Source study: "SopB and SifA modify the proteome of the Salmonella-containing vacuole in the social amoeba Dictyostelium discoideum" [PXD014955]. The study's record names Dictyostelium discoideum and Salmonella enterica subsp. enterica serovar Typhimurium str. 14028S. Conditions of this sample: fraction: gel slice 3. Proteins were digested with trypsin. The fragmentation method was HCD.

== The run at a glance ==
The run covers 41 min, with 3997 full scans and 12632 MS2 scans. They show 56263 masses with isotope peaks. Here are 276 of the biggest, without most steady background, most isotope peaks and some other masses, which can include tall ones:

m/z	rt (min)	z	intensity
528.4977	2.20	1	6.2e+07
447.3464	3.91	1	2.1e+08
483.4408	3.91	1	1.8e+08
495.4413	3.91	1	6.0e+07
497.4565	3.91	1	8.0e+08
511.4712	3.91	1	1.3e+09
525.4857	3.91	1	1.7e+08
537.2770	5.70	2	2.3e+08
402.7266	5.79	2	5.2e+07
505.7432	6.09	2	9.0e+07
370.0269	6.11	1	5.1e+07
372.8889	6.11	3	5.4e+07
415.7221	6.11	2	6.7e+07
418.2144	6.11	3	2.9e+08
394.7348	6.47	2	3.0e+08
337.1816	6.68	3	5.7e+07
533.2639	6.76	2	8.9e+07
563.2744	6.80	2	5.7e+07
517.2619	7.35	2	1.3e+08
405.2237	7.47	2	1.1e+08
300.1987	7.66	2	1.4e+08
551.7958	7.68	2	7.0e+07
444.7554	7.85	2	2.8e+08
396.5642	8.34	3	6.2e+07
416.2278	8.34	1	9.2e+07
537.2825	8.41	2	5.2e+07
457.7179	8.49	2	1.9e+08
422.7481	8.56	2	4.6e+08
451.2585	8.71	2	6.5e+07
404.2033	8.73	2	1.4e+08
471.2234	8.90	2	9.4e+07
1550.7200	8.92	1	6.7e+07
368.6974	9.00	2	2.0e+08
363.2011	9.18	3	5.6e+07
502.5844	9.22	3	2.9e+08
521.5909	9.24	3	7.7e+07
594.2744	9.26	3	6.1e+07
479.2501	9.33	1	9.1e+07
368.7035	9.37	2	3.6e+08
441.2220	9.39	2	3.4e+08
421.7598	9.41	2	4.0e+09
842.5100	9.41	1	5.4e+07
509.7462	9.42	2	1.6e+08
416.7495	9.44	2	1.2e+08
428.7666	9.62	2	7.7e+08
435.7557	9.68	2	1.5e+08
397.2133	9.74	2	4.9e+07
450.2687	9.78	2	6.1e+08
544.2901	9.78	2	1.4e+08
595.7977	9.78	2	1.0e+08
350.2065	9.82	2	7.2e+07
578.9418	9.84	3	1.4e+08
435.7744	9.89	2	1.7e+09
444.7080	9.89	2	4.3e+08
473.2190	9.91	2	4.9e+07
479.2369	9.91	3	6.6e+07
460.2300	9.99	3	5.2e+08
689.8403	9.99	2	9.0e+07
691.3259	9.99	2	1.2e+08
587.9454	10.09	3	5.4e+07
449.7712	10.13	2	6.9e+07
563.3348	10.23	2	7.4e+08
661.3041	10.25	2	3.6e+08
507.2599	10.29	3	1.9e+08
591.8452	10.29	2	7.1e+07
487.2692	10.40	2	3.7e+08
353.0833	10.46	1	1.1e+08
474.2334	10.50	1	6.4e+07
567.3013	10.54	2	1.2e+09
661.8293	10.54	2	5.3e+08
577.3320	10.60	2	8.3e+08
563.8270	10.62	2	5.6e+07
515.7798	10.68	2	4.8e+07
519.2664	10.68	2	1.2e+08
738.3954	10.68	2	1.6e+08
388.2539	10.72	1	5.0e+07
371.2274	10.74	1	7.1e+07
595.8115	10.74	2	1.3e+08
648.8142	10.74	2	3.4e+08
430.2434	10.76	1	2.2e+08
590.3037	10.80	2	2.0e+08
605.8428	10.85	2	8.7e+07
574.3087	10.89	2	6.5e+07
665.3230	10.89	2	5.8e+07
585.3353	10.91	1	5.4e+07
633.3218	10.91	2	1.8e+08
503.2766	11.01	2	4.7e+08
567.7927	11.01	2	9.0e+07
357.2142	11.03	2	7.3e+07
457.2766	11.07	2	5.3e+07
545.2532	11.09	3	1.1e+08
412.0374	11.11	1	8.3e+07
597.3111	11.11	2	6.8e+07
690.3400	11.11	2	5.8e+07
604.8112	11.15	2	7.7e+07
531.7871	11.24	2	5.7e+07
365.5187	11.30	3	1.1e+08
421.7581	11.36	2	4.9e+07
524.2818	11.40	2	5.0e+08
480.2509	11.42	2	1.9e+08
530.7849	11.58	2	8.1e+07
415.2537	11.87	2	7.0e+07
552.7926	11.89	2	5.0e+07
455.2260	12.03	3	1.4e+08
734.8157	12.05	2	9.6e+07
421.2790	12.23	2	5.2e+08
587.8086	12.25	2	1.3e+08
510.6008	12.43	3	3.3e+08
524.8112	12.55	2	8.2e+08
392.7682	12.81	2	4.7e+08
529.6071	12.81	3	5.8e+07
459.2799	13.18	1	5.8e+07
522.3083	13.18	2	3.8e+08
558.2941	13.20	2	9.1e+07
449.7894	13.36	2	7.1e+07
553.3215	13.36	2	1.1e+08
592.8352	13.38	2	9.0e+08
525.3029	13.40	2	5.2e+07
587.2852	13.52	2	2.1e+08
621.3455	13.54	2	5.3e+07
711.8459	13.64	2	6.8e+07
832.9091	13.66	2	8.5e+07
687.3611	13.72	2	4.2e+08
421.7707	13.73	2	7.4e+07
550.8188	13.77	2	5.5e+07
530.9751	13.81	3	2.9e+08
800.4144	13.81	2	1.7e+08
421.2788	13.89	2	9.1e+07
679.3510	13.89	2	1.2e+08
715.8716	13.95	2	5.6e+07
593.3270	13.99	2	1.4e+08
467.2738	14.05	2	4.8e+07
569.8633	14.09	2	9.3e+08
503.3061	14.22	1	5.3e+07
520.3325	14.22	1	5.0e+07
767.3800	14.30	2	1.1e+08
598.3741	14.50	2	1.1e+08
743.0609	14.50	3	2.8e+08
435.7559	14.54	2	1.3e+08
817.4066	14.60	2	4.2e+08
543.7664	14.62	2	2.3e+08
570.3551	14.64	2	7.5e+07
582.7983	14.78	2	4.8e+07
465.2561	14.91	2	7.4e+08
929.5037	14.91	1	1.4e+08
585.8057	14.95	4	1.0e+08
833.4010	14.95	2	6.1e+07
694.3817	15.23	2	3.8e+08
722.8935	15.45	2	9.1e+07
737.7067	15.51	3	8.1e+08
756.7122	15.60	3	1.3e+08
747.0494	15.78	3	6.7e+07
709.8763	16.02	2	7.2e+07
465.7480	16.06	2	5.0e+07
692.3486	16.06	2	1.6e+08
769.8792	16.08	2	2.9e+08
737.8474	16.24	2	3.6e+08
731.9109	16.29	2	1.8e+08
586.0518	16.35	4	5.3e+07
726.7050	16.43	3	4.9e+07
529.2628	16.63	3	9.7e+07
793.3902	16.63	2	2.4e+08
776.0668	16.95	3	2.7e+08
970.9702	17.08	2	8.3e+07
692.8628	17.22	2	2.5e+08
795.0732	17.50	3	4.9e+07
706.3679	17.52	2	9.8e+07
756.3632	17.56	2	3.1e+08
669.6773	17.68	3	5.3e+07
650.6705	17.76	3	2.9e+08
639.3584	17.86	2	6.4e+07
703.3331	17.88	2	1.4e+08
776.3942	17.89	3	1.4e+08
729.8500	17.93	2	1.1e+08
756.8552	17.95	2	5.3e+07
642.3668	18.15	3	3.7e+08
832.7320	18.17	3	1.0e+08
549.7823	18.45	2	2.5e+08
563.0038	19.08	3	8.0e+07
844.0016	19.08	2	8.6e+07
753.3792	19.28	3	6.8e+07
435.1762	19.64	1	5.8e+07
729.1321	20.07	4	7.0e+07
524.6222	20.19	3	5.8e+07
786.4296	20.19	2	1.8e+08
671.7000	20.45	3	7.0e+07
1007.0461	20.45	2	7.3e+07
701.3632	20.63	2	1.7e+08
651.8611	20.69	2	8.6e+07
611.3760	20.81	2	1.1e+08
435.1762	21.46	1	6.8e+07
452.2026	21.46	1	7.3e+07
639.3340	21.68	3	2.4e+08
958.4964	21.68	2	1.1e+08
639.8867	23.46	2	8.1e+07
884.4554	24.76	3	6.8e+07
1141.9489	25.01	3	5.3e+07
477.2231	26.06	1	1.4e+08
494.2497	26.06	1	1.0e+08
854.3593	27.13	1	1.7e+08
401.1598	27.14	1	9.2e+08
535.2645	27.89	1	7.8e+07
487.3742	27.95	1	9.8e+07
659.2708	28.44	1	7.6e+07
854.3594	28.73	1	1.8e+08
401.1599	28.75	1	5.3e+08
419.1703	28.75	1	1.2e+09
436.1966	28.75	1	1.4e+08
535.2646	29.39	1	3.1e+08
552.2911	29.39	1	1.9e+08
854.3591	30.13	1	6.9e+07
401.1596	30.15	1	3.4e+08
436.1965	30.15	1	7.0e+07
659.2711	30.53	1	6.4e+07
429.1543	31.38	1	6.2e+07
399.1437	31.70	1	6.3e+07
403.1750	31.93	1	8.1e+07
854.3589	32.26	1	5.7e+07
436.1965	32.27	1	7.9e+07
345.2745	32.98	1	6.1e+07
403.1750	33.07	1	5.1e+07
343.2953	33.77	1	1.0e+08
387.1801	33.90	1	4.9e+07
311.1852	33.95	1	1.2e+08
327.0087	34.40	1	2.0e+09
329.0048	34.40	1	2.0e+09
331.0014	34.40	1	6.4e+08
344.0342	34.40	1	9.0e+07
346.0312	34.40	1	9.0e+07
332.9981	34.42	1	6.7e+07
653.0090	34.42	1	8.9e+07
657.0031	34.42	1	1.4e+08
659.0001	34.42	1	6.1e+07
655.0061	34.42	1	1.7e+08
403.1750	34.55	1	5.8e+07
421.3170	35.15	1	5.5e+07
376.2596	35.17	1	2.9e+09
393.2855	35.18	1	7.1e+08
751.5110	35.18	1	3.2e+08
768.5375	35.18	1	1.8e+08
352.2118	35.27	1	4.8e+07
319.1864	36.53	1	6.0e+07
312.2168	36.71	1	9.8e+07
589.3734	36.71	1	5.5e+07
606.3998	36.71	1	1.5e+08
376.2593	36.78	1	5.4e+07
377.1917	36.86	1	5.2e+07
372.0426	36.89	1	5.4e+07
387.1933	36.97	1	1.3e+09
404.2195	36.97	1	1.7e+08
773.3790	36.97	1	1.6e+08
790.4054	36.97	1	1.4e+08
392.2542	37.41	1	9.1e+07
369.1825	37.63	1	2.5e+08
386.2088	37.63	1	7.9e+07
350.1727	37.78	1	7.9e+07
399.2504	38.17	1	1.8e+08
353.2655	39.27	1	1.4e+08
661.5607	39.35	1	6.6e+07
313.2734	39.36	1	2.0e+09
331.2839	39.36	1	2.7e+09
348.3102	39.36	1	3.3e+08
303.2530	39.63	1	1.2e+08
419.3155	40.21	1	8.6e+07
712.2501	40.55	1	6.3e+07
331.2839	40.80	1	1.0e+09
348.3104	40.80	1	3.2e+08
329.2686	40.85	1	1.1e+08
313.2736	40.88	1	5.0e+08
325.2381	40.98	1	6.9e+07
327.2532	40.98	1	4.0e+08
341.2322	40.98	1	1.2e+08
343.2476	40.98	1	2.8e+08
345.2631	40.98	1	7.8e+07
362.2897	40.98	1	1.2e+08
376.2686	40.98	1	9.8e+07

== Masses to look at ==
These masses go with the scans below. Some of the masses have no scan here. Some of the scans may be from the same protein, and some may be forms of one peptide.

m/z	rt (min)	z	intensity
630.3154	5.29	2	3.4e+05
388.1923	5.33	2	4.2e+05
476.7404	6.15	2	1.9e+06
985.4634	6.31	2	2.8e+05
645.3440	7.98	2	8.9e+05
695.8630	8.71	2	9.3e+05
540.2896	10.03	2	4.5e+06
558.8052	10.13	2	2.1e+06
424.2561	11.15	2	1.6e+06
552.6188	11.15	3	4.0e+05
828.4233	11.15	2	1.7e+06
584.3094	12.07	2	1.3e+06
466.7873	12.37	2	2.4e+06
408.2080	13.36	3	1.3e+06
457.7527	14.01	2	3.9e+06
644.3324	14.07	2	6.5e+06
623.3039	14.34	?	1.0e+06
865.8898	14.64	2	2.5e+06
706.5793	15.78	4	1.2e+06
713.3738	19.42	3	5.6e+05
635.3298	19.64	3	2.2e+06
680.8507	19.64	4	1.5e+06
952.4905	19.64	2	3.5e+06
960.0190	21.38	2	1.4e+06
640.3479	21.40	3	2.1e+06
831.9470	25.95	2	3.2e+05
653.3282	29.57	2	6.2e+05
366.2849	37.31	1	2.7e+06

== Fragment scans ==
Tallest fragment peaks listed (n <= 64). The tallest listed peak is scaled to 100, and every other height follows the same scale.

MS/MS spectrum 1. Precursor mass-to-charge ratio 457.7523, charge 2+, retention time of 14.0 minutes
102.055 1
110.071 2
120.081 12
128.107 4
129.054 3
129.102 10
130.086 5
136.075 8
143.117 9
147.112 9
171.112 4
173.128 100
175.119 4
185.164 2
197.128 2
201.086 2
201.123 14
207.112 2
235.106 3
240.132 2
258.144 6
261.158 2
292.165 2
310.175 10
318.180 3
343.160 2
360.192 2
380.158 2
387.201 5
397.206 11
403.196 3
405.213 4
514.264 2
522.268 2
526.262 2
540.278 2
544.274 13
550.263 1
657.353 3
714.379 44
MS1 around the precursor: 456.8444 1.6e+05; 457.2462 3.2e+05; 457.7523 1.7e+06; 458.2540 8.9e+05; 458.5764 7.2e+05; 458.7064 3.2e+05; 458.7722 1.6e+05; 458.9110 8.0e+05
Best candidate: SLGIFSYK
ID confidence: very high, 99%
Runners-up: none in contention
Protein: Ribosomal protein S18 (DDB_G0269762, Q55D72)
Peaks accounted for: 147.112 = y1, 310.175 = y2, 397.206 = y3, 544.274 = y4, 657.353 = y5, 714.379 = y6, 201.123 = b2, 258.144 = b3, 129.102 = y1-18, 130.086 = y1-17, 292.165 = y2-18, 526.262 = y4-18, 240.132 = b3-18, 173.128 = a2, 143.117 = int. LG-28, 171.112 = int. LG, 207.112 = int. FS-28, 235.106 = int. FS, 261.158 = int. IF, 318.180 = int. GIF, 405.213 = int. GIFS, 120.081 = immonium F, 136.075 = immonium Y

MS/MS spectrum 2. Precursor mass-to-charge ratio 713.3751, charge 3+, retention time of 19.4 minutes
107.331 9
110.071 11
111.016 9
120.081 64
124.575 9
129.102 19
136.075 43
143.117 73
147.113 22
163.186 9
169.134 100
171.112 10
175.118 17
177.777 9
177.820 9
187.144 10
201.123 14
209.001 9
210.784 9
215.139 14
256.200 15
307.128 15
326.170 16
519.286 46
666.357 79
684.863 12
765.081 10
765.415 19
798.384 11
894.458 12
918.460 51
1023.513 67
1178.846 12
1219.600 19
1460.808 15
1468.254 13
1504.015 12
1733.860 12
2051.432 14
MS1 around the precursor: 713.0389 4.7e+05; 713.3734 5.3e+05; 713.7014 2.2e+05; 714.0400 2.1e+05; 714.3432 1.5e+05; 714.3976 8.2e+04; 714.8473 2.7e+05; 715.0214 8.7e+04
Best candidate: AVDKPFLM(ox)PVEEVFSISGR selected as M+1
ID confidence: high, 90%
Runners-up: none in contention
Protein: Elongation factor Tu, mitochondrial (tufm, Q54HB2)
Peaks accounted for: 175.118 = y1, 519.286 = y5, 666.357 = y6, 765.415 = y7, 894.458 = y8, 1023.513 = y9, 171.112 = b2, 918.460 = b8, 143.117 = a2, 201.123 = int. SI, 326.170 = int. PVE, 120.081 = immonium F

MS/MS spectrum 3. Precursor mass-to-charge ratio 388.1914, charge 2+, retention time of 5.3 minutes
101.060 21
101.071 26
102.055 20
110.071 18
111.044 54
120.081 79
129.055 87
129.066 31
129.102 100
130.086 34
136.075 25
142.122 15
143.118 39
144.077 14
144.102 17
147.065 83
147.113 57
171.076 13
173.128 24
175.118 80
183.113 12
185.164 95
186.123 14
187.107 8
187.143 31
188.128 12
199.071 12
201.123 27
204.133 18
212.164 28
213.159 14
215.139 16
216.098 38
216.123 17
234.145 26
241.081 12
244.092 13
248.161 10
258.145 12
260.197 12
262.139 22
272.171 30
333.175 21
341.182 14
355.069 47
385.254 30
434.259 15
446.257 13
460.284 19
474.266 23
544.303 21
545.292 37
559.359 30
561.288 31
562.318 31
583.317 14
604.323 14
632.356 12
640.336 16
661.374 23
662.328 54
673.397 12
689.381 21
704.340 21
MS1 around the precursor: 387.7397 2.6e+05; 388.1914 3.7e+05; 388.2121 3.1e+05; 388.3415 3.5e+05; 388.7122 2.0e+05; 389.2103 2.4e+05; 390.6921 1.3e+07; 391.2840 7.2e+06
Best candidate: AGDM(ox)LPR
ID confidence: high, 85%
Runners-up: none in contention
Protein: Ribosomal protein S18 (DDB_G0269762, Q55D72)
Peaks accounted for: 175.118 = y1, 272.171 = y2, 385.254 = y3, 704.340 = y6, 129.066 = b2, 244.092 = b3, 583.317 = y5-64, 640.336 = y6-64, 101.071 = a2, 216.098 = a3

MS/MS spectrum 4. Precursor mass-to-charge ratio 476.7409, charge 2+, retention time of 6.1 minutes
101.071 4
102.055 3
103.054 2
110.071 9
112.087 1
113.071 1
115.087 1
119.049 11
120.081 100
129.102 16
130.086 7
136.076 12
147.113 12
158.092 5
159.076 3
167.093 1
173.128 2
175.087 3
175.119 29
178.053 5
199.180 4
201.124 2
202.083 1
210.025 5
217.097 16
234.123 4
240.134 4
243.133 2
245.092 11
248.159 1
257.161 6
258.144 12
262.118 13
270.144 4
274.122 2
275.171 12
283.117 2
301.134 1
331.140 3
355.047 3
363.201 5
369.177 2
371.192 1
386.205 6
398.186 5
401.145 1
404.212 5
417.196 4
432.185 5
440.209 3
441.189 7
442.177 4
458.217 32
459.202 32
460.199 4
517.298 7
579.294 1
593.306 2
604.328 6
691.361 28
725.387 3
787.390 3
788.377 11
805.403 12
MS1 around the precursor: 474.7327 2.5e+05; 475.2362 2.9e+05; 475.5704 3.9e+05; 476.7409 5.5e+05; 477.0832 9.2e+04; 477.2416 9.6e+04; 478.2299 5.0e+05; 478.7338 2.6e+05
Best candidate: FNSSLEQK
ID confidence: very high, 99%
Runners-up: none in contention
Protein: Ribosomal protein S18 (DDB_G0269762, Q55D72)
Peaks accounted for: 147.113 = y1, 275.171 = y2, 404.212 = y3, 517.298 = y4, 604.328 = y5, 691.361 = y6, 805.403 = y7, 262.118 = b2, 129.102 = y1-18, 130.086 = y1-17, 257.161 = y2-18, 258.144 = y2-17, 386.205 = y3-18, 787.390 = y7-18, 788.377 = y7-17, 245.092 = b2-17, 331.140 = b3-18, 234.123 = a2, 173.128 = int. SL-28, 201.124 = int. SL, 202.083 = int. NS, 243.133 = int. LE, 371.192 = int. LEQ, 417.196 = int. SSLE, 101.071 = immonium Q, 102.055 = immonium E, 120.081 = immonium F

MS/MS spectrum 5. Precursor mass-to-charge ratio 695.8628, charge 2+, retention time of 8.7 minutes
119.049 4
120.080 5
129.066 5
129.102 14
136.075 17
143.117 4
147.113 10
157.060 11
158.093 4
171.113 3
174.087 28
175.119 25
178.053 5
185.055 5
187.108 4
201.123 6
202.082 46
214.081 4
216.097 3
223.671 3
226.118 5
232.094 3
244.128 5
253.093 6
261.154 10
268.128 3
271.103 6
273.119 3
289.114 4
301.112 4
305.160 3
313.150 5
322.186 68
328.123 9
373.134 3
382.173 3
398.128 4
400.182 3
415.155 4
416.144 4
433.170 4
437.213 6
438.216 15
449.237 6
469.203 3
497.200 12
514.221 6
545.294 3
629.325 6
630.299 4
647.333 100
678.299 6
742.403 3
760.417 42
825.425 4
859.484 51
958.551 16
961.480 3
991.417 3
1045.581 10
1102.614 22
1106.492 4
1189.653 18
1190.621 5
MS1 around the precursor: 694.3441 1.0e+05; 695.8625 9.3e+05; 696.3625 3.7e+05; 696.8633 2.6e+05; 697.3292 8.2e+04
Best candidate: NSSGSVVLPTSTNK
ID confidence: very high, 99%
Runners-up: none in contention
Protein: Uncharacterized protein (DDB_G0271816, Q75JC0)
Peaks accounted for: 147.113 = y1, 261.154 = y2, 449.237 = y4, 647.333 = y6, 760.417 = y7, 859.484 = y8, 958.551 = y9, 1045.581 = y10, 1102.614 = y11, 1189.653 = y12, 202.082 = b2, 289.114 = b3, 433.170 = b5, 129.102 = y1-18, 244.128 = y2-17, 629.325 = y6-18, 630.299 = y6-17, 742.403 = y7-18, 185.055 = b2-17, 271.103 = b3-18, 328.123 = b4-18, 415.155 = b5-18, 416.144 = b5-17, 514.221 = b6-18, 174.087 = a2, 187.108 = int. SV, 214.081 = int. SSG-18, 216.097 = int. TN, 232.094 = int. SSG

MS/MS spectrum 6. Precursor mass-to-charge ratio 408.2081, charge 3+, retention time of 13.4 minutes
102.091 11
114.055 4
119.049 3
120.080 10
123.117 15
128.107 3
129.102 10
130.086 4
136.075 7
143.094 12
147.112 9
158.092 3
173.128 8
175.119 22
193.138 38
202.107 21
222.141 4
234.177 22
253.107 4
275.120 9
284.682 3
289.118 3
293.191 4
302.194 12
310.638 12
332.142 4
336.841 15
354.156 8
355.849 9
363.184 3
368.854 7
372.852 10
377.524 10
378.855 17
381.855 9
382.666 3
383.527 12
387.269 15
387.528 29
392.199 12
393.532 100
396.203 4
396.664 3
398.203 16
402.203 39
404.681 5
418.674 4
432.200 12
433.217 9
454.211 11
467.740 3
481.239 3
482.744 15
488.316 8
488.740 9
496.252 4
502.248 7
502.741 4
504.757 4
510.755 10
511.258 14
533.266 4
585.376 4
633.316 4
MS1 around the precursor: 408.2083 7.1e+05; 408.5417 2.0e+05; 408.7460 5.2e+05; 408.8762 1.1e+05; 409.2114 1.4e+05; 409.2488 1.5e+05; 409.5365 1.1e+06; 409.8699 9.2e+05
Best candidate: unidentified

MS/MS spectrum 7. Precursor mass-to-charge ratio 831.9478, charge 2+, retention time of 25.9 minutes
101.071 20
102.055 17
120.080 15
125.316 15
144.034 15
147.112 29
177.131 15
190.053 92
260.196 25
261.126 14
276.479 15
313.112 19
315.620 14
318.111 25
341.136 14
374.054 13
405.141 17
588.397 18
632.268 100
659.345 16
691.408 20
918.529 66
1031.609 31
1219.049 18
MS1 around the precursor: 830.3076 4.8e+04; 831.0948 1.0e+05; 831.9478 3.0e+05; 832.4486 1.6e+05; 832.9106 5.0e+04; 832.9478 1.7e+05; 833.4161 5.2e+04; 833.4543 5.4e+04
Best candidate: (ac)-M(ox)QSNLINLFNGIIK
ID confidence: very high, 99%
Runners-up: none in contention
Protein: THO complex subunit 1 (thoc1, Q552T7)
Peaks accounted for: 147.112 = y1, 260.196 = y2, 691.408 = y6, 918.529 = y8, 1031.609 = y9, 190.053 = b1, 318.111 = b2, 405.141 = b3, 632.268 = b5, 101.071 = immonium Q, 120.080 = immonium F

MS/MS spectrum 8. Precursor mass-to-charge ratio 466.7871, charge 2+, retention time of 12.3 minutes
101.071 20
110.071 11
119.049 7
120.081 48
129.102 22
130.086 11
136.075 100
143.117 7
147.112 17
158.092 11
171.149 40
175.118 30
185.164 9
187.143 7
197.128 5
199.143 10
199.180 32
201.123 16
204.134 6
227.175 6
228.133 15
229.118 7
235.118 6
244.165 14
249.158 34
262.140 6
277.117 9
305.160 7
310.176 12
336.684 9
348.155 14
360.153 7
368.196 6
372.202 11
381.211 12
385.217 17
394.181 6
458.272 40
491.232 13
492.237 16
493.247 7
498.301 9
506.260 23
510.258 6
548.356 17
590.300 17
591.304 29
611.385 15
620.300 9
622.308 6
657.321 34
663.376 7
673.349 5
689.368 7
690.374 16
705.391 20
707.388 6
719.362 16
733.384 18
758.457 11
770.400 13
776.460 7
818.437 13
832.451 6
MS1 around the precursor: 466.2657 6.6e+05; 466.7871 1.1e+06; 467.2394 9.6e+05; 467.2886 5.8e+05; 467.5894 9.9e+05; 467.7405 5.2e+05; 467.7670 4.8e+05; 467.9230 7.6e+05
Best candidate: RLDILFR
ID confidence: very high, 99%
Runners-up: none in contention
Protein: Ribosomal protein S18 (DDB_G0269762, Q55D72)
Peaks accounted for: 175.118 = y1, 548.356 = y4, 663.376 = y5, 776.460 = y6, 385.217 = b3, 498.301 = b4, 611.385 = b5, 758.457 = b6, 158.092 = y1-17, 305.160 = y2-17, 368.196 = b3-17, 458.272 = precursor-17^2+, 120.081 = immonium F

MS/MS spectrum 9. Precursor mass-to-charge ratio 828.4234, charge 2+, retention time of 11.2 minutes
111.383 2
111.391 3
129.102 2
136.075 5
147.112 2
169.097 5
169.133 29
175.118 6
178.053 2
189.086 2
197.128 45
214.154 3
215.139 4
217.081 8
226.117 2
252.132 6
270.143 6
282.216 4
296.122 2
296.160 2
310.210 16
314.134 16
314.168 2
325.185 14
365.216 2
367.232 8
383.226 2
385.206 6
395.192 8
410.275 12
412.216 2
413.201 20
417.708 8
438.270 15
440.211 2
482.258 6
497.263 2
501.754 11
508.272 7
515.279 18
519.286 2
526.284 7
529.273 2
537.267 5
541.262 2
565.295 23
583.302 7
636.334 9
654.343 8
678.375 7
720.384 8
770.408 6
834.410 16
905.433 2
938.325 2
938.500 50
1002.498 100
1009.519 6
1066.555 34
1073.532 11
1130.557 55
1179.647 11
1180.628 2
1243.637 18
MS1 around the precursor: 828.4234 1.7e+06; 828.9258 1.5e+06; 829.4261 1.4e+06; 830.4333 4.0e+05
Best candidate: SEPVIGAPAPAM(ox)GSLSR
ID confidence: very high, 99%
Runners-up: none in contention
Protein: Uncharacterized protein (DDB_G0271816, Q75JC0)
Peaks accounted for: 175.118 = y1, 519.286 = y5, 834.410 = y8, 417.708 = y8^2+, 1002.498 = y10, 501.754 = y10^2+, 1073.532 = y11, 537.267 = y11^2+, 1130.557 = y12, 1243.637 = y13, 720.384 = y15^2+, 217.081 = b2, 314.134 = b3, 413.201 = b4, 526.284 = b5, 583.302 = b6, 654.343 = b7, 770.408 = y8-64, 938.500 = y10-64, 1066.555 = y12-64, 1179.647 = y13-64, 296.122 = b3-18, 395.192 = b4-18, 508.272 = b5-18, 565.295 = b6-18, 636.334 = b7-18, 189.086 = a2, 385.206 = a4, 169.097 = int. AP, 169.133 = int. PV-28, 197.128 = int. PV, 226.117 = int. GAP, 310.210 = int. PVI, 367.232 = int. PVIG, 438.270 = int. PVIGA

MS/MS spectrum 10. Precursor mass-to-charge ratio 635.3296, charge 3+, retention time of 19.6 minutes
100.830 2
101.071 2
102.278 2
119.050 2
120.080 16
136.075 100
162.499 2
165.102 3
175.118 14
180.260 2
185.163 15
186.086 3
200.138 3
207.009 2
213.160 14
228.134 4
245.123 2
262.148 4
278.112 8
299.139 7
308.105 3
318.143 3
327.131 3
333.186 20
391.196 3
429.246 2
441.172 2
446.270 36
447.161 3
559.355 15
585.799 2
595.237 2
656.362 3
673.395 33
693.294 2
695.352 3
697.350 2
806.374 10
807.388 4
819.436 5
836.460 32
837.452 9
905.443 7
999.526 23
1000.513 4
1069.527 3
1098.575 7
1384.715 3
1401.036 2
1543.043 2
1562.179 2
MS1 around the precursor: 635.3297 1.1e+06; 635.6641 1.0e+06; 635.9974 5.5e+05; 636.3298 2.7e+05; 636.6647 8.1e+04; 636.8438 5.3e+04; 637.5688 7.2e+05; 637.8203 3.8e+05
Best candidate: IVFC(cam)TGQVYYNLIASR
ID confidence: very high, 99%
Runners-up: none in contention
Protein: 2-oxoglutarate dehydrogenase, mitochondrial (ogdh, Q54JE4)
Peaks accounted for: 175.118 = y1, 262.148 = y2, 333.186 = y3, 446.270 = y4, 559.355 = y5, 673.395 = y6, 836.460 = y7, 999.526 = y8, 1098.575 = y9, 1384.715 = y12, 213.160 = b2, 806.374 = b7, 905.443 = b8, 245.123 = y2-17, 429.246 = y4-17, 656.362 = y6-17, 819.436 = y7-17, 185.163 = a2, 186.086 = int. GQ, 200.138 = int. QV-28, 228.134 = int. QV, 278.112 = int. YN, 299.139 = int. YY-28, 308.105 = int. FC(cam), 327.131 = int. YY, 391.196 = int. QVY, 441.172 = int. YYN, 447.161 = int. C(cam)TGQ, 101.071 = immonium Q, 120.080 = immonium F, 136.075 = immonium Y

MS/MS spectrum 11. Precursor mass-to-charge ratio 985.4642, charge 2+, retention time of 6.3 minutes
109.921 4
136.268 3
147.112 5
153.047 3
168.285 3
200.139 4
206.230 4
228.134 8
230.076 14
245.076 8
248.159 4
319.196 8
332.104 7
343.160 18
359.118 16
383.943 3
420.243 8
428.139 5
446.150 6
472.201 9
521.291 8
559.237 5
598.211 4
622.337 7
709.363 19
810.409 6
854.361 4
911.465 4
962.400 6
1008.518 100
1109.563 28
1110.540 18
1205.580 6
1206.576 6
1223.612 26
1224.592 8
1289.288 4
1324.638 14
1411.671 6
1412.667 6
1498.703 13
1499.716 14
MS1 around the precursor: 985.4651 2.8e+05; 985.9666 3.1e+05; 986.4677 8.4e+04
Best candidate: INDESSTNTPTTSTTTATK
ID confidence: very high, 99%
Runners-up: none in contention
Protein: Uncharacterized protein (DDB_G0271816, Q75JC0)
Peaks accounted for: 147.112 = y1, 248.159 = y2, 319.196 = y3, 420.243 = y4, 521.291 = y5, 622.337 = y6, 709.363 = y7, 810.409 = y8, 911.465 = y9, 1008.518 = y10, 1109.563 = y11, 1223.612 = y12, 1324.638 = y13, 1411.671 = y14, 1498.703 = y15, 228.134 = b2, 343.160 = b3, 472.201 = b4, 559.237 = b5, 962.400 = b9, 1205.580 = y12-18, 1206.576 = y12-17, 200.139 = a2, 230.076 = int. ND, 245.076 = int. DE, 332.104 = int. DES, 359.118 = int. NDE, 446.150 = int. NDES, 1412.667 = y14 13C, 1499.716 = y15 13C

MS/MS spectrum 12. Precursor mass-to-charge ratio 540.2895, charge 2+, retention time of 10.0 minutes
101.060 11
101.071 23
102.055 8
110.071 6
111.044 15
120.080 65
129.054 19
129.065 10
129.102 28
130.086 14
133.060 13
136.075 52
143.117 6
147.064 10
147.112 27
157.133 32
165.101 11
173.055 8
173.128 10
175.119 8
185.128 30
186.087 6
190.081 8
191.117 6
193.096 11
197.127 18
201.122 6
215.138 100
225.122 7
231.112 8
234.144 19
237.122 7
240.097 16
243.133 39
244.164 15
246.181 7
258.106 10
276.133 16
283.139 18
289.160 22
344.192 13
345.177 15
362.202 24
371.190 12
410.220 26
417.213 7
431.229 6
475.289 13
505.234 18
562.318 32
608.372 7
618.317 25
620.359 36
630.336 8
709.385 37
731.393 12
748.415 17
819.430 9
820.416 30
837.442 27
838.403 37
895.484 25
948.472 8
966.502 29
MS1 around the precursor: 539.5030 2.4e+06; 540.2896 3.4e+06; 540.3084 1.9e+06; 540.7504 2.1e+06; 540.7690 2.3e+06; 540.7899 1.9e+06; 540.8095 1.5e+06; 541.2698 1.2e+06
Best candidate: IEQFSIQSK
ID confidence: very high, 99%
Runners-up: none in contention
Protein: Ribosomal protein S18 (DDB_G0269762, Q55D72)
Peaks accounted for: 147.112 = y1, 234.144 = y2, 362.202 = y3, 475.289 = y4, 562.318 = y5, 709.385 = y6, 837.442 = y7, 243.133 = b2, 371.190 = b3, 129.102 = y1-18, 130.086 = y1-17, 344.192 = y3-18, 345.177 = y3-17, 819.430 = y7-18, 820.416 = y7-17, 410.220 = y7-18^2+, 948.472 = y8-18, 225.122 = b2-18, 215.138 = a2, 173.128 = int. SI-28, 201.122 = int. SI, 240.097 = int. EQ-18, 258.106 = int. EQ, 276.133 = int. QF, 101.071 = immonium Q, 102.055 = immonium E, 120.080 = immonium F

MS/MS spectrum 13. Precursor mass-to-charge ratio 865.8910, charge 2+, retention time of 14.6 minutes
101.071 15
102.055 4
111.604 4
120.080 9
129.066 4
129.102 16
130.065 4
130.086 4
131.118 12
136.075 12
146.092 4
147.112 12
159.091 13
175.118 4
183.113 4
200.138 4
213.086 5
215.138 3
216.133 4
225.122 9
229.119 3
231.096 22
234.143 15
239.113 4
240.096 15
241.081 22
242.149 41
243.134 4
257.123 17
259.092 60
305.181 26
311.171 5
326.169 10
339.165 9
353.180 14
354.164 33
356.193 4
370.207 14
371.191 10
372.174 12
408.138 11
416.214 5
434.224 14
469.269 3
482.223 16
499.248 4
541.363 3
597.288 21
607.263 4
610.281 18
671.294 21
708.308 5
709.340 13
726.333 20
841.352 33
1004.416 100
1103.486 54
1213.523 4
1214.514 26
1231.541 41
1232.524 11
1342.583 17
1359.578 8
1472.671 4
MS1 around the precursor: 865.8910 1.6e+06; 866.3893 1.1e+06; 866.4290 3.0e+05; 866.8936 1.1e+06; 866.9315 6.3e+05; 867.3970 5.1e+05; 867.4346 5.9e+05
Best candidate: EELQQVYDEYEASK
ID confidence: very high, 99%
Runners-up: none in contention
Protein: Ribosomal protein S18 (DDB_G0269762, Q55D72)
Peaks accounted for: 147.112 = y1, 234.143 = y2, 305.181 = y3, 434.224 = y4, 597.288 = y5, 726.333 = y6, 841.352 = y7, 1004.416 = y8, 1103.486 = y9, 1231.541 = y10, 1472.671 = y12, 259.092 = b2, 372.174 = b3, 129.102 = y1-18, 130.086 = y1-17, 216.133 = y2-18, 416.214 = y4-18, 708.308 = y6-18, 1213.523 = y10-18, 1214.514 = y10-17, 607.263 = y10-18^2+, 1342.583 = y11-17, 671.294 = y11-18^2+, 241.081 = b2-18, 354.164 = b3-18, 482.223 = b4-18, 610.281 = b5-18, 709.340 = b6-18, 102.055 = a1, 231.096 = a2, 215.138 = int. EL-28, 225.122 = int. EL-18, 242.149 = int. LQ, 243.134 = int. EL, 257.123 = int. QQ, 353.180 = int. ELQ-18, 356.193 = int. QQV, 370.207 = int. LQQ, 371.191 = int. ELQ, 408.138 = int. YDE, 499.248 = int. ELQQ, 101.071 = immonium Q, 136.075 = immonium Y

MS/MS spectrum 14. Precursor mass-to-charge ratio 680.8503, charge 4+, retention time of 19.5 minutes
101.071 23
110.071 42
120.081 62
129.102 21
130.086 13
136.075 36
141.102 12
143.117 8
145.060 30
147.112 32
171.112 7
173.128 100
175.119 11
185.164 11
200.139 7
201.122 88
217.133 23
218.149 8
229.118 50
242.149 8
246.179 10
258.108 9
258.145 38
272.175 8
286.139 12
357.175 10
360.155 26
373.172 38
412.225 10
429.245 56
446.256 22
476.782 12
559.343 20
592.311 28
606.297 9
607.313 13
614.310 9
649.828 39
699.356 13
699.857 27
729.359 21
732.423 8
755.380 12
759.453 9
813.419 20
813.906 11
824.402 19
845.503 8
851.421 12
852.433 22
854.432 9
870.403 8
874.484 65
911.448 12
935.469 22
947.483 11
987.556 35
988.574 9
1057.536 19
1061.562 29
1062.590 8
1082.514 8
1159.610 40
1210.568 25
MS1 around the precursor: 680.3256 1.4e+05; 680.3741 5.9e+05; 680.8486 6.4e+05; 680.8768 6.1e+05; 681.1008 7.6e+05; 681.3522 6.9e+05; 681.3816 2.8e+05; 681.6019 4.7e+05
Best candidate: VEQLHPFPFDLVAEQLQHYPNAK
ID confidence: very high, 99%
Runners-up: none in contention
Protein: 2-oxoglutarate dehydrogenase, mitochondrial (ogdh, Q54JE4)
Peaks accounted for: 147.112 = y1, 218.149 = y2, 429.245 = y4, 592.311 = y5, 729.359 = y6, 614.310 = y10^2+, 649.828 = y11^2+, 699.356 = y12^2+, 813.419 = y14^2+, 935.469 = y16^2+, 1057.536 = y18^2+, 229.118 = b2, 357.175 = b3, 607.313 = b5, 1210.568 = b10, 129.102 = y1-18, 130.086 = y1-17, 200.139 = y2-18, 412.225 = y4-17, 201.122 = a2, 143.117 = int. VA-28, 171.112 = int. VA, 242.149 = int. QL, 258.108 = int. EQ, 360.155 = int. PFD, 101.071 = immonium Q, 110.071 = immonium H, 120.081 = immonium F, 136.075 = immonium Y

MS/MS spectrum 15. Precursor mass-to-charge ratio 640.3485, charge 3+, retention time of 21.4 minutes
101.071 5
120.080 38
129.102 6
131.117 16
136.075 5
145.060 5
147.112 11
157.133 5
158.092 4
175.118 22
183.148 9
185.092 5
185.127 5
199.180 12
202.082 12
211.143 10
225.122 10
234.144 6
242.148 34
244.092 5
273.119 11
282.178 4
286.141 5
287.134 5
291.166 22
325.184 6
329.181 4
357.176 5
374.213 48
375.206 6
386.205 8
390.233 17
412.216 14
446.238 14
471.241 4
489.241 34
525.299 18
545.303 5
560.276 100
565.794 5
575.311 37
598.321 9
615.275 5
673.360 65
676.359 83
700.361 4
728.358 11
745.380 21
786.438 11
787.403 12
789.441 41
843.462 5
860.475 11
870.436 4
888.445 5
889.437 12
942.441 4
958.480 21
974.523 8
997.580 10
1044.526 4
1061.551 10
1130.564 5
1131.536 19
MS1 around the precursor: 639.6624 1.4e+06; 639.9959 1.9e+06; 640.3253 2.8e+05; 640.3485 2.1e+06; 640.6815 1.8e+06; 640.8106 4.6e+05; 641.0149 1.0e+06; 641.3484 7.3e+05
Best candidate: LQLENFLSNALTGQVGSK
ID confidence: very high, 99%
Runners-up: none in contention
Protein: 2-oxoglutarate dehydrogenase, mitochondrial (ogdh, Q54JE4)
Peaks accounted for: 147.112 = y1, 234.144 = y2, 291.166 = y3, 390.233 = y4, 575.311 = y6, 676.359 = y7, 789.441 = y8, 860.475 = y9, 974.523 = y10, 1061.551 = y11, 242.148 = b2, 598.321 = b5, 745.380 = b6, 129.102 = y1-18, 1044.526 = y11-17, 225.122 = b2-17, 728.358 = b6-17, 273.119 = int. SNA, 287.134 = int. TGQ, 357.176 = int. LEN, 101.071 = immonium Q, 120.080 = immonium F
Likely co-fragmented peptide: SPLNLFDTANGLIADAQR, 3+, precursor 639.33. Ions: 175.118 = y1, 185.092 = b2, 374.213 = y3, 412.216 = b4, 489.241 = y4, 525.299 = b5, 560.276 = y5, 673.360 = y6, 786.438 = y7, 843.462 = y8, 888.445 = b8

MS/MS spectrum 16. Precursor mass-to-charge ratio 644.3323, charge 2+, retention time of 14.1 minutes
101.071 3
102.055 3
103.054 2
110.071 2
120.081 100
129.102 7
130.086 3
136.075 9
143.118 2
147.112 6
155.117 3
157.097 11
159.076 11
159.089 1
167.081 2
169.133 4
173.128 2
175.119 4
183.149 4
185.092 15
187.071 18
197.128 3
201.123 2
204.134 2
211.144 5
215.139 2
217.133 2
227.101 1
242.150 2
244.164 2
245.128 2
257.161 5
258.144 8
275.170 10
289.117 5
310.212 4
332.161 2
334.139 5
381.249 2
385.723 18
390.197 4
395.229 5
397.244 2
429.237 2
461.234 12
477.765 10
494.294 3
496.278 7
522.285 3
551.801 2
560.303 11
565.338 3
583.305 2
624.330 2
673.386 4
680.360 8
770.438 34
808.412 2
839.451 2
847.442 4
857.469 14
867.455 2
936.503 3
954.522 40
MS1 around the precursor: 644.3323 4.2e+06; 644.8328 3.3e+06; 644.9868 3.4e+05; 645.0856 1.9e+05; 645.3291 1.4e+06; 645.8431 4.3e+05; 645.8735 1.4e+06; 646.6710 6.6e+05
Best candidate: DAFPSPLVADQK
ID confidence: very high, 99%
Runners-up: none in contention
Protein: Ribosomal protein S18 (DDB_G0269762, Q55D72)
Peaks accounted for: 147.112 = y1, 275.170 = y2, 390.197 = y3, 461.234 = y4, 560.303 = y5, 673.386 = y6, 770.438 = y7, 385.723 = y7^2+, 857.469 = y8, 429.237 = y8^2+, 954.522 = y9, 477.765 = y9^2+, 187.071 = b2, 334.139 = b3, 129.102 = y1-18, 130.086 = y1-17, 257.161 = y2-18, 258.144 = y2-17, 839.451 = y8-18, 936.503 = y9-18, 159.076 = a2, 157.097 = int. PS-28, 167.081 = int. PS-18, 183.149 = int. PL-28, 185.092 = int. PS, 211.144 = int. PL, 217.133 = int. FP-28, 245.128 = int. FP, 310.212 = int. PLV, 332.161 = int. FPS, 381.249 = int. PLVA, 395.229 = int. PSPL, 397.244 = int. SPLV, 494.294 = int. PSPLV, 496.278 = int. PLVAD, 624.330 = int. PLVADQ, 101.071 = immonium Q, 120.081 = immonium F

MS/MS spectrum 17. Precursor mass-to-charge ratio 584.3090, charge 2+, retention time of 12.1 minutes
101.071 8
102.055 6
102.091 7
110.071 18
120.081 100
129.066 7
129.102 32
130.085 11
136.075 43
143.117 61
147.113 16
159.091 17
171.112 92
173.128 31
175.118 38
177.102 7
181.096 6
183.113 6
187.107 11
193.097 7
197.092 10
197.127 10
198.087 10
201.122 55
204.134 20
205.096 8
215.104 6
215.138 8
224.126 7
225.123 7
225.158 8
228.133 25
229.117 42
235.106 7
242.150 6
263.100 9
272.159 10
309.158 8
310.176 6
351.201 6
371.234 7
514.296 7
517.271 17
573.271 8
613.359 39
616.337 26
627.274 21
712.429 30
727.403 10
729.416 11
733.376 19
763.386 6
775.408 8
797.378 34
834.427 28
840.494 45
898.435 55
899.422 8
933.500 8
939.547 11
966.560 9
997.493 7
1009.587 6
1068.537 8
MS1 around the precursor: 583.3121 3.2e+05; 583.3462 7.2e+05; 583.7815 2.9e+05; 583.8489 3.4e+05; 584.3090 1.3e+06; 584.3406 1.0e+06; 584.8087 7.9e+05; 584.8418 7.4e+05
Best candidate: VAVTGIEM(ox)FGK
ID confidence: very high, 99%
Runners-up: none in contention
Protein: Elongation factor Tu, mitochondrial (tufm, Q54HB2)
Peaks accounted for: 147.113 = y1, 204.134 = y2, 351.201 = y3, 627.274 = y5, 797.378 = y7, 898.435 = y8, 997.493 = y9, 1068.537 = y10, 171.112 = b2, 371.234 = b4, 129.102 = y1-18, 130.085 = y1-17, 187.107 = y2-17, 834.427 = y8-64, 933.500 = y9-64, 143.117 = a2, 272.159 = int. AVT, 102.055 = immonium E, 120.081 = immonium F

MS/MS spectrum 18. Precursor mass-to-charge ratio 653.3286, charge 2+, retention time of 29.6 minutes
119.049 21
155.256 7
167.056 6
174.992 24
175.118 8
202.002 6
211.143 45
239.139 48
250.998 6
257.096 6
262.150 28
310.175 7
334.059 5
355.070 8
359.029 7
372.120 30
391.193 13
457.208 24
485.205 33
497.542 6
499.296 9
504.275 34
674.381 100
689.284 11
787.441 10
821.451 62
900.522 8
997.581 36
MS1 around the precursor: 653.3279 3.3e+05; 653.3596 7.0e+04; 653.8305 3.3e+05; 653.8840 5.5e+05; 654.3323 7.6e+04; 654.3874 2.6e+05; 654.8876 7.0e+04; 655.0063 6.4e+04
Best candidate: C(pyrocam)LDLFGLLESR
ID confidence: moderate, 75%
Runners-up: none in contention
Protein: THO complex subunit 1 (thoc1, Q552T7), if the peptide is right
Peaks accounted for: 175.118 = y1, 262.150 = y2, 391.193 = y3, 504.275 = y4, 674.381 = y6, 821.451 = y7, 257.096 = b2, 372.120 = b3, 485.205 = b4, 457.208 = a4

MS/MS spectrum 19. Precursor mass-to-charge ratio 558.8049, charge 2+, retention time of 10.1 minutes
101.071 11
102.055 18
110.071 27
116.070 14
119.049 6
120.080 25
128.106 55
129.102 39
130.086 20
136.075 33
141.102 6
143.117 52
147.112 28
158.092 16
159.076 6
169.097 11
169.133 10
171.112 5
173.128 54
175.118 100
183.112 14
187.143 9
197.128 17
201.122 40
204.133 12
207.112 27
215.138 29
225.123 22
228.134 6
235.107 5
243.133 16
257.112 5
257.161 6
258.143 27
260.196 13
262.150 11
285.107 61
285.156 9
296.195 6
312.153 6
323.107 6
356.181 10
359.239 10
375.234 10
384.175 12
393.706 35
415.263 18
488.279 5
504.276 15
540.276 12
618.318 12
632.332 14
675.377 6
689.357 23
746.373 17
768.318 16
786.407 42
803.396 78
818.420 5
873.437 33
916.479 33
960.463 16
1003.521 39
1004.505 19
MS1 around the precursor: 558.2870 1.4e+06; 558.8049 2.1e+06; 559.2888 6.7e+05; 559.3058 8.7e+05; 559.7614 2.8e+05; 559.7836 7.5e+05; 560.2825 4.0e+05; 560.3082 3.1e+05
Best candidate: ISLGNQELSR
ID confidence: very high, 99%
Runners-up: none in contention
Protein: THO complex subunit 1 (thoc1, Q552T7)
Peaks accounted for: 175.118 = y1, 262.150 = y2, 375.234 = y3, 504.276 = y4, 632.332 = y5, 746.373 = y6, 803.396 = y7, 916.479 = y8, 201.122 = b2, 158.092 = y1-17, 183.112 = b2-18, 296.195 = b3-18, 173.128 = a2, 258.143 = int. SLG, 285.156 = int. LGN, 101.071 = immonium Q, 102.055 = immonium E

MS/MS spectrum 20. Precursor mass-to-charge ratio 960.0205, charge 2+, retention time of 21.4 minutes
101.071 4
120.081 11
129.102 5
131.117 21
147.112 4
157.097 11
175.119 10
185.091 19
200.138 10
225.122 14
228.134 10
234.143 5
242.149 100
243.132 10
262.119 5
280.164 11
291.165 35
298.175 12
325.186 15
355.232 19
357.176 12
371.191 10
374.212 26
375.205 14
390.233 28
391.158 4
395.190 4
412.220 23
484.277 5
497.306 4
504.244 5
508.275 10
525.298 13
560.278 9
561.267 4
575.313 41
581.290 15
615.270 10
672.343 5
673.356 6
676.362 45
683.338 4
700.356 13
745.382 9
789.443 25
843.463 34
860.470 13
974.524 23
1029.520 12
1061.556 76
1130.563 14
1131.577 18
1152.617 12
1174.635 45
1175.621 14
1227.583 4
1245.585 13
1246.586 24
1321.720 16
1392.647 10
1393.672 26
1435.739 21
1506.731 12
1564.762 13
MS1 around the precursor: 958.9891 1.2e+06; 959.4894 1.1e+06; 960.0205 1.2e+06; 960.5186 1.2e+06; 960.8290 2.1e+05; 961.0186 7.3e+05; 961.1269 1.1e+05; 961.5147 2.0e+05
The same neutral mass as scan 15, at another charge and at about the same time. Shared peaks include that scan's y3, y4, y6, y7, y8, y9, y10 and y11.
Best candidate: LQLENFLSNALTGQVGSK
ID confidence: high, 90%
Runners-up: none in contention
Protein: 2-oxoglutarate dehydrogenase, mitochondrial (ogdh, Q54JE4)
Peaks accounted for: 147.112 = y1, 234.143 = y2, 291.165 = y3, 390.233 = y4, 575.313 = y6, 676.362 = y7, 789.443 = y8, 860.470 = y9, 974.524 = y10, 1061.556 = y11, 1174.635 = y12, 1321.720 = y13, 1435.739 = y14, 242.149 = b2, 355.232 = b3, 484.277 = b4, 745.382 = b6, 129.102 = y1-18, 843.463 = y9-17, 225.122 = b2-17, 581.290 = b5-17, 157.097 = int. VG, 200.138 = int. QV-28, 228.134 = int. QV, 243.132 = int. LE, 262.119 = int. NF, 357.176 = int. LEN, 371.191 = int. QLE, 391.158 = int. ENF, 504.244 = int. LENF, 101.071 = immonium Q, 120.081 = immonium F

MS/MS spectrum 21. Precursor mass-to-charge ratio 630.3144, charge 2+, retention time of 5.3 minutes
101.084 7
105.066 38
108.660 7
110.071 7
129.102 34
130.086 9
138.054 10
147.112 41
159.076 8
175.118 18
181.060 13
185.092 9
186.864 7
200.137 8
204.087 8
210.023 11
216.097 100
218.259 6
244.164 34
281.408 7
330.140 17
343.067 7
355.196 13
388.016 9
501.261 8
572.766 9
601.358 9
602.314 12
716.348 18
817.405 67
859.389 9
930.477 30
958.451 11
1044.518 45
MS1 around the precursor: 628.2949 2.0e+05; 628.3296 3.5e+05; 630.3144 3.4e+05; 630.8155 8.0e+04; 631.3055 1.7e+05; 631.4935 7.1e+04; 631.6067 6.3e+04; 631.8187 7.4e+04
Best candidate: SQNLTNTEQPK
ID confidence: very high, 99%
Runners-up: none in contention
Protein: Uncharacterized protein DDB_G0290587 (DDB_G0290587, Q54FU3)
Peaks accounted for: 147.112 = y1, 244.164 = y2, 501.261 = y4, 602.314 = y5, 716.348 = y6, 817.405 = y7, 930.477 = y8, 1044.518 = y9, 216.097 = b2, 330.140 = b3, 129.102 = y1-18, 130.086 = y1-17, 355.196 = y3-17

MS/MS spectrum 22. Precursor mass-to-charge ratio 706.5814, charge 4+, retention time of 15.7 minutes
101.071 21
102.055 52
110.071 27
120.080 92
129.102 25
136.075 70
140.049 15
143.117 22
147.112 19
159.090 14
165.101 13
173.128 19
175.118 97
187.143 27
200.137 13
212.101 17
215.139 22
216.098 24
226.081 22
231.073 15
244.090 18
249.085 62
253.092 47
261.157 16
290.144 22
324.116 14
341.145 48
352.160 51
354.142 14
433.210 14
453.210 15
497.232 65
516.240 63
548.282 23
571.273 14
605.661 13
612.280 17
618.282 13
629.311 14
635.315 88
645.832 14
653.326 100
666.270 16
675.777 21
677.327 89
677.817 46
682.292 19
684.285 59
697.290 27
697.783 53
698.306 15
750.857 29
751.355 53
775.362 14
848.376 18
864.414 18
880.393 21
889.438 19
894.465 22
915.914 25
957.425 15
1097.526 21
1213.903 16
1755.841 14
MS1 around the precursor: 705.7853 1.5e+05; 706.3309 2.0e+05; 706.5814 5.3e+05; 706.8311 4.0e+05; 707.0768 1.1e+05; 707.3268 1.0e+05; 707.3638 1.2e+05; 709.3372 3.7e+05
Best candidate: DHVTLSPNEAEEFPTHEIM(ox)LPEDR selected as M+1
ID confidence: very high, 99%
Runners-up: none in contention
Protein: Ribosomal protein S18 (DDB_G0269762, Q55D72)
Peaks accounted for: 175.118 = y1, 290.144 = y2, 516.240 = y4, 889.438 = y7, 677.327 = y11^2+, 750.857 = y12^2+, 253.092 = b2, 352.160 = b3, 453.210 = b4, 653.326 = b6, 864.414 = b8, 497.232 = b9^2+, 548.282 = b5-18, 635.315 = b6-18, 187.143 = int. TL-28, 212.101 = int. PN, 215.139 = int. TL, 216.098 = int. NE-28, 226.081 = int. NE-18, 244.090 = int. NE, 341.145 = int. PNE, 102.055 = immonium E, 110.071 = immonium H, 120.080 = immonium F, 751.355 = y12^2+ 13C

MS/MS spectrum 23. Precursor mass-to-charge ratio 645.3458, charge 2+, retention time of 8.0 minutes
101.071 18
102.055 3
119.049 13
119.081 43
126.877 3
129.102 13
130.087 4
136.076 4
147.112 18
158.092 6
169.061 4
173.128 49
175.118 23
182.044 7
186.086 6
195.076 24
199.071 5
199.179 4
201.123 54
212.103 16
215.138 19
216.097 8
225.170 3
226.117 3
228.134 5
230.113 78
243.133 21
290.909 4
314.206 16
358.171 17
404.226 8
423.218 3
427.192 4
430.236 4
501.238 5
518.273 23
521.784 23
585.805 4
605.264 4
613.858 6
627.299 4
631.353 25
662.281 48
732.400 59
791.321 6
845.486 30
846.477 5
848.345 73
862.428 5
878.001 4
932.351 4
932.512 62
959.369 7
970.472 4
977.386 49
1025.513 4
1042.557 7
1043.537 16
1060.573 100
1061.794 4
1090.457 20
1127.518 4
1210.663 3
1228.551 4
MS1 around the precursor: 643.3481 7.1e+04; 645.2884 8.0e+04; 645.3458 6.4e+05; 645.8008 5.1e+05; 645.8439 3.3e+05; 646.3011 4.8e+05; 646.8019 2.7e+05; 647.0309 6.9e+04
Best candidate: TQQSLTLNTQR
ID confidence: very high, 99%
Runners-up: none in contention
Protein: Large ribosomal subunit protein eL13 (rpl13, Q54E20)
Peaks accounted for: 175.118 = y1, 404.226 = y3, 518.273 = y4, 631.353 = y5, 732.400 = y6, 845.486 = y7, 932.512 = y8, 1060.573 = y9, 230.113 = b2, 358.171 = b3, 158.092 = y1-17, 501.238 = y4-17, 1042.557 = y9-18, 1043.537 = y9-17, 521.784 = y9-18^2+, 585.805 = y10-18^2+, 212.103 = b2-18, 427.192 = b4-18, 970.472 = b9-17, 173.128 = int. SL-28, 201.123 = int. SL, 215.138 = int. LT, 216.097 = int. QS, 228.134 = int. LN, 101.071 = immonium Q

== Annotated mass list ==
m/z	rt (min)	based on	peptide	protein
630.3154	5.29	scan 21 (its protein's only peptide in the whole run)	SQNLTNTEQPK	DDB_G0290587 (rests on one peptide)
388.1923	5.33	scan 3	AGDM(ox)LPR	Ribosomal protein S18 (Q55D72)
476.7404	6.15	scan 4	FNSSLEQK	Ribosomal protein S18 (Q55D72)
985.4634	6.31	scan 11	INDESSTNTPTTSTTTATK	Uncharacterized protein (Q75JC0)
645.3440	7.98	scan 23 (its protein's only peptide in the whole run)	TQQSLTLNTQR	rpl13 (rests on one peptide)
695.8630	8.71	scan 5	NSSGSVVLPTSTNK	Uncharacterized protein (Q75JC0)
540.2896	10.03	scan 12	IEQFSIQSK	Ribosomal protein S18 (Q55D72)
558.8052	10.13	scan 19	ISLGNQELSR	thoc1
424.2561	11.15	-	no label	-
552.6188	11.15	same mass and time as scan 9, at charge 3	SEPVIGAPAPAM(ox)GSLSR	Uncharacterized protein (Q75JC0)
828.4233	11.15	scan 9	SEPVIGAPAPAM(ox)GSLSR	Uncharacterized protein (Q75JC0)
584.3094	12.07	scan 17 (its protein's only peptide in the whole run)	VAVTGIEM(ox)FGK	tufm (rests on one peptide)
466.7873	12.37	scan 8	RLDILFR	Ribosomal protein S18 (Q55D72)
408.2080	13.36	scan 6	no label	-
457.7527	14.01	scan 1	SLGIFSYK	Ribosomal protein S18 (Q55D72)
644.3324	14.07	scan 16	DAFPSPLVADQK	Ribosomal protein S18 (Q55D72)
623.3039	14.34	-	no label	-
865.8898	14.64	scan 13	EELQQVYDEYEASK	Ribosomal protein S18 (Q55D72)
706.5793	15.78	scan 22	DHVTLSPNEAEEFPTHEIM(ox)LPEDR selected as M+1	Ribosomal protein S18 (Q55D72)
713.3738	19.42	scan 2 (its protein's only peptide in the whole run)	AVDKPFLM(ox)PVEEVFSISGR selected as M+1	tufm (rests on one peptide)
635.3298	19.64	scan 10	IVFC(cam)TGQVYYNLIASR	ogdh
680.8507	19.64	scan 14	VEQLHPFPFDLVAEQLQHYPNAK	ogdh
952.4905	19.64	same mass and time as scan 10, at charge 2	IVFC(cam)TGQVYYNLIASR	ogdh
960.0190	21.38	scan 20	LQLENFLSNALTGQVGSK	ogdh
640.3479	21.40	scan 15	LQLENFLSNALTGQVGSK	ogdh
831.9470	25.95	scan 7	(ac)-M(ox)QSNLINLFNGIIK	thoc1
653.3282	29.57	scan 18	C(pyrocam)LDLFGLLESR (uncertain)	thoc1, if the peptide is right
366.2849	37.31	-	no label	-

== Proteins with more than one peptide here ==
- Scans 1, 3, 4, 8, 12, 13, 16 and 22: 8 peptides of Ribosomal protein S18 (DDB_G0269762, Q55D72). These scans cover residues 92-100, 190-201, 327-341, 512-535, 700-706, 728-735 and 768-781 of its 824 residues.
- Scans 2 and 17: 2 peptides of Elongation factor Tu, mitochondrial (tufm, Q54HB2). These scans cover residues 236-254 and 284-294 of its 424 residues.
- Scans 5, 9 and 11: 3 peptides of Uncharacterized protein (DDB_G0271816, Q75JC0). These scans cover residues 744-760, 970-983 and 1116-1134 of its 1241 residues.
- Scans 7 and 19: 2 peptides of THO complex subunit 1 (thoc1, Q552T7). These scans cover residues 1-14 and 485-494 of its 726 residues. Scan 18 may belong here too.
- Scans 10, 14, 15 and 20: 3 peptides of 2-oxoglutarate dehydrogenase, mitochondrial (ogdh, Q54JE4). These scans cover residues 891-906, 919-941 and 996-1013 of its 1013 residues.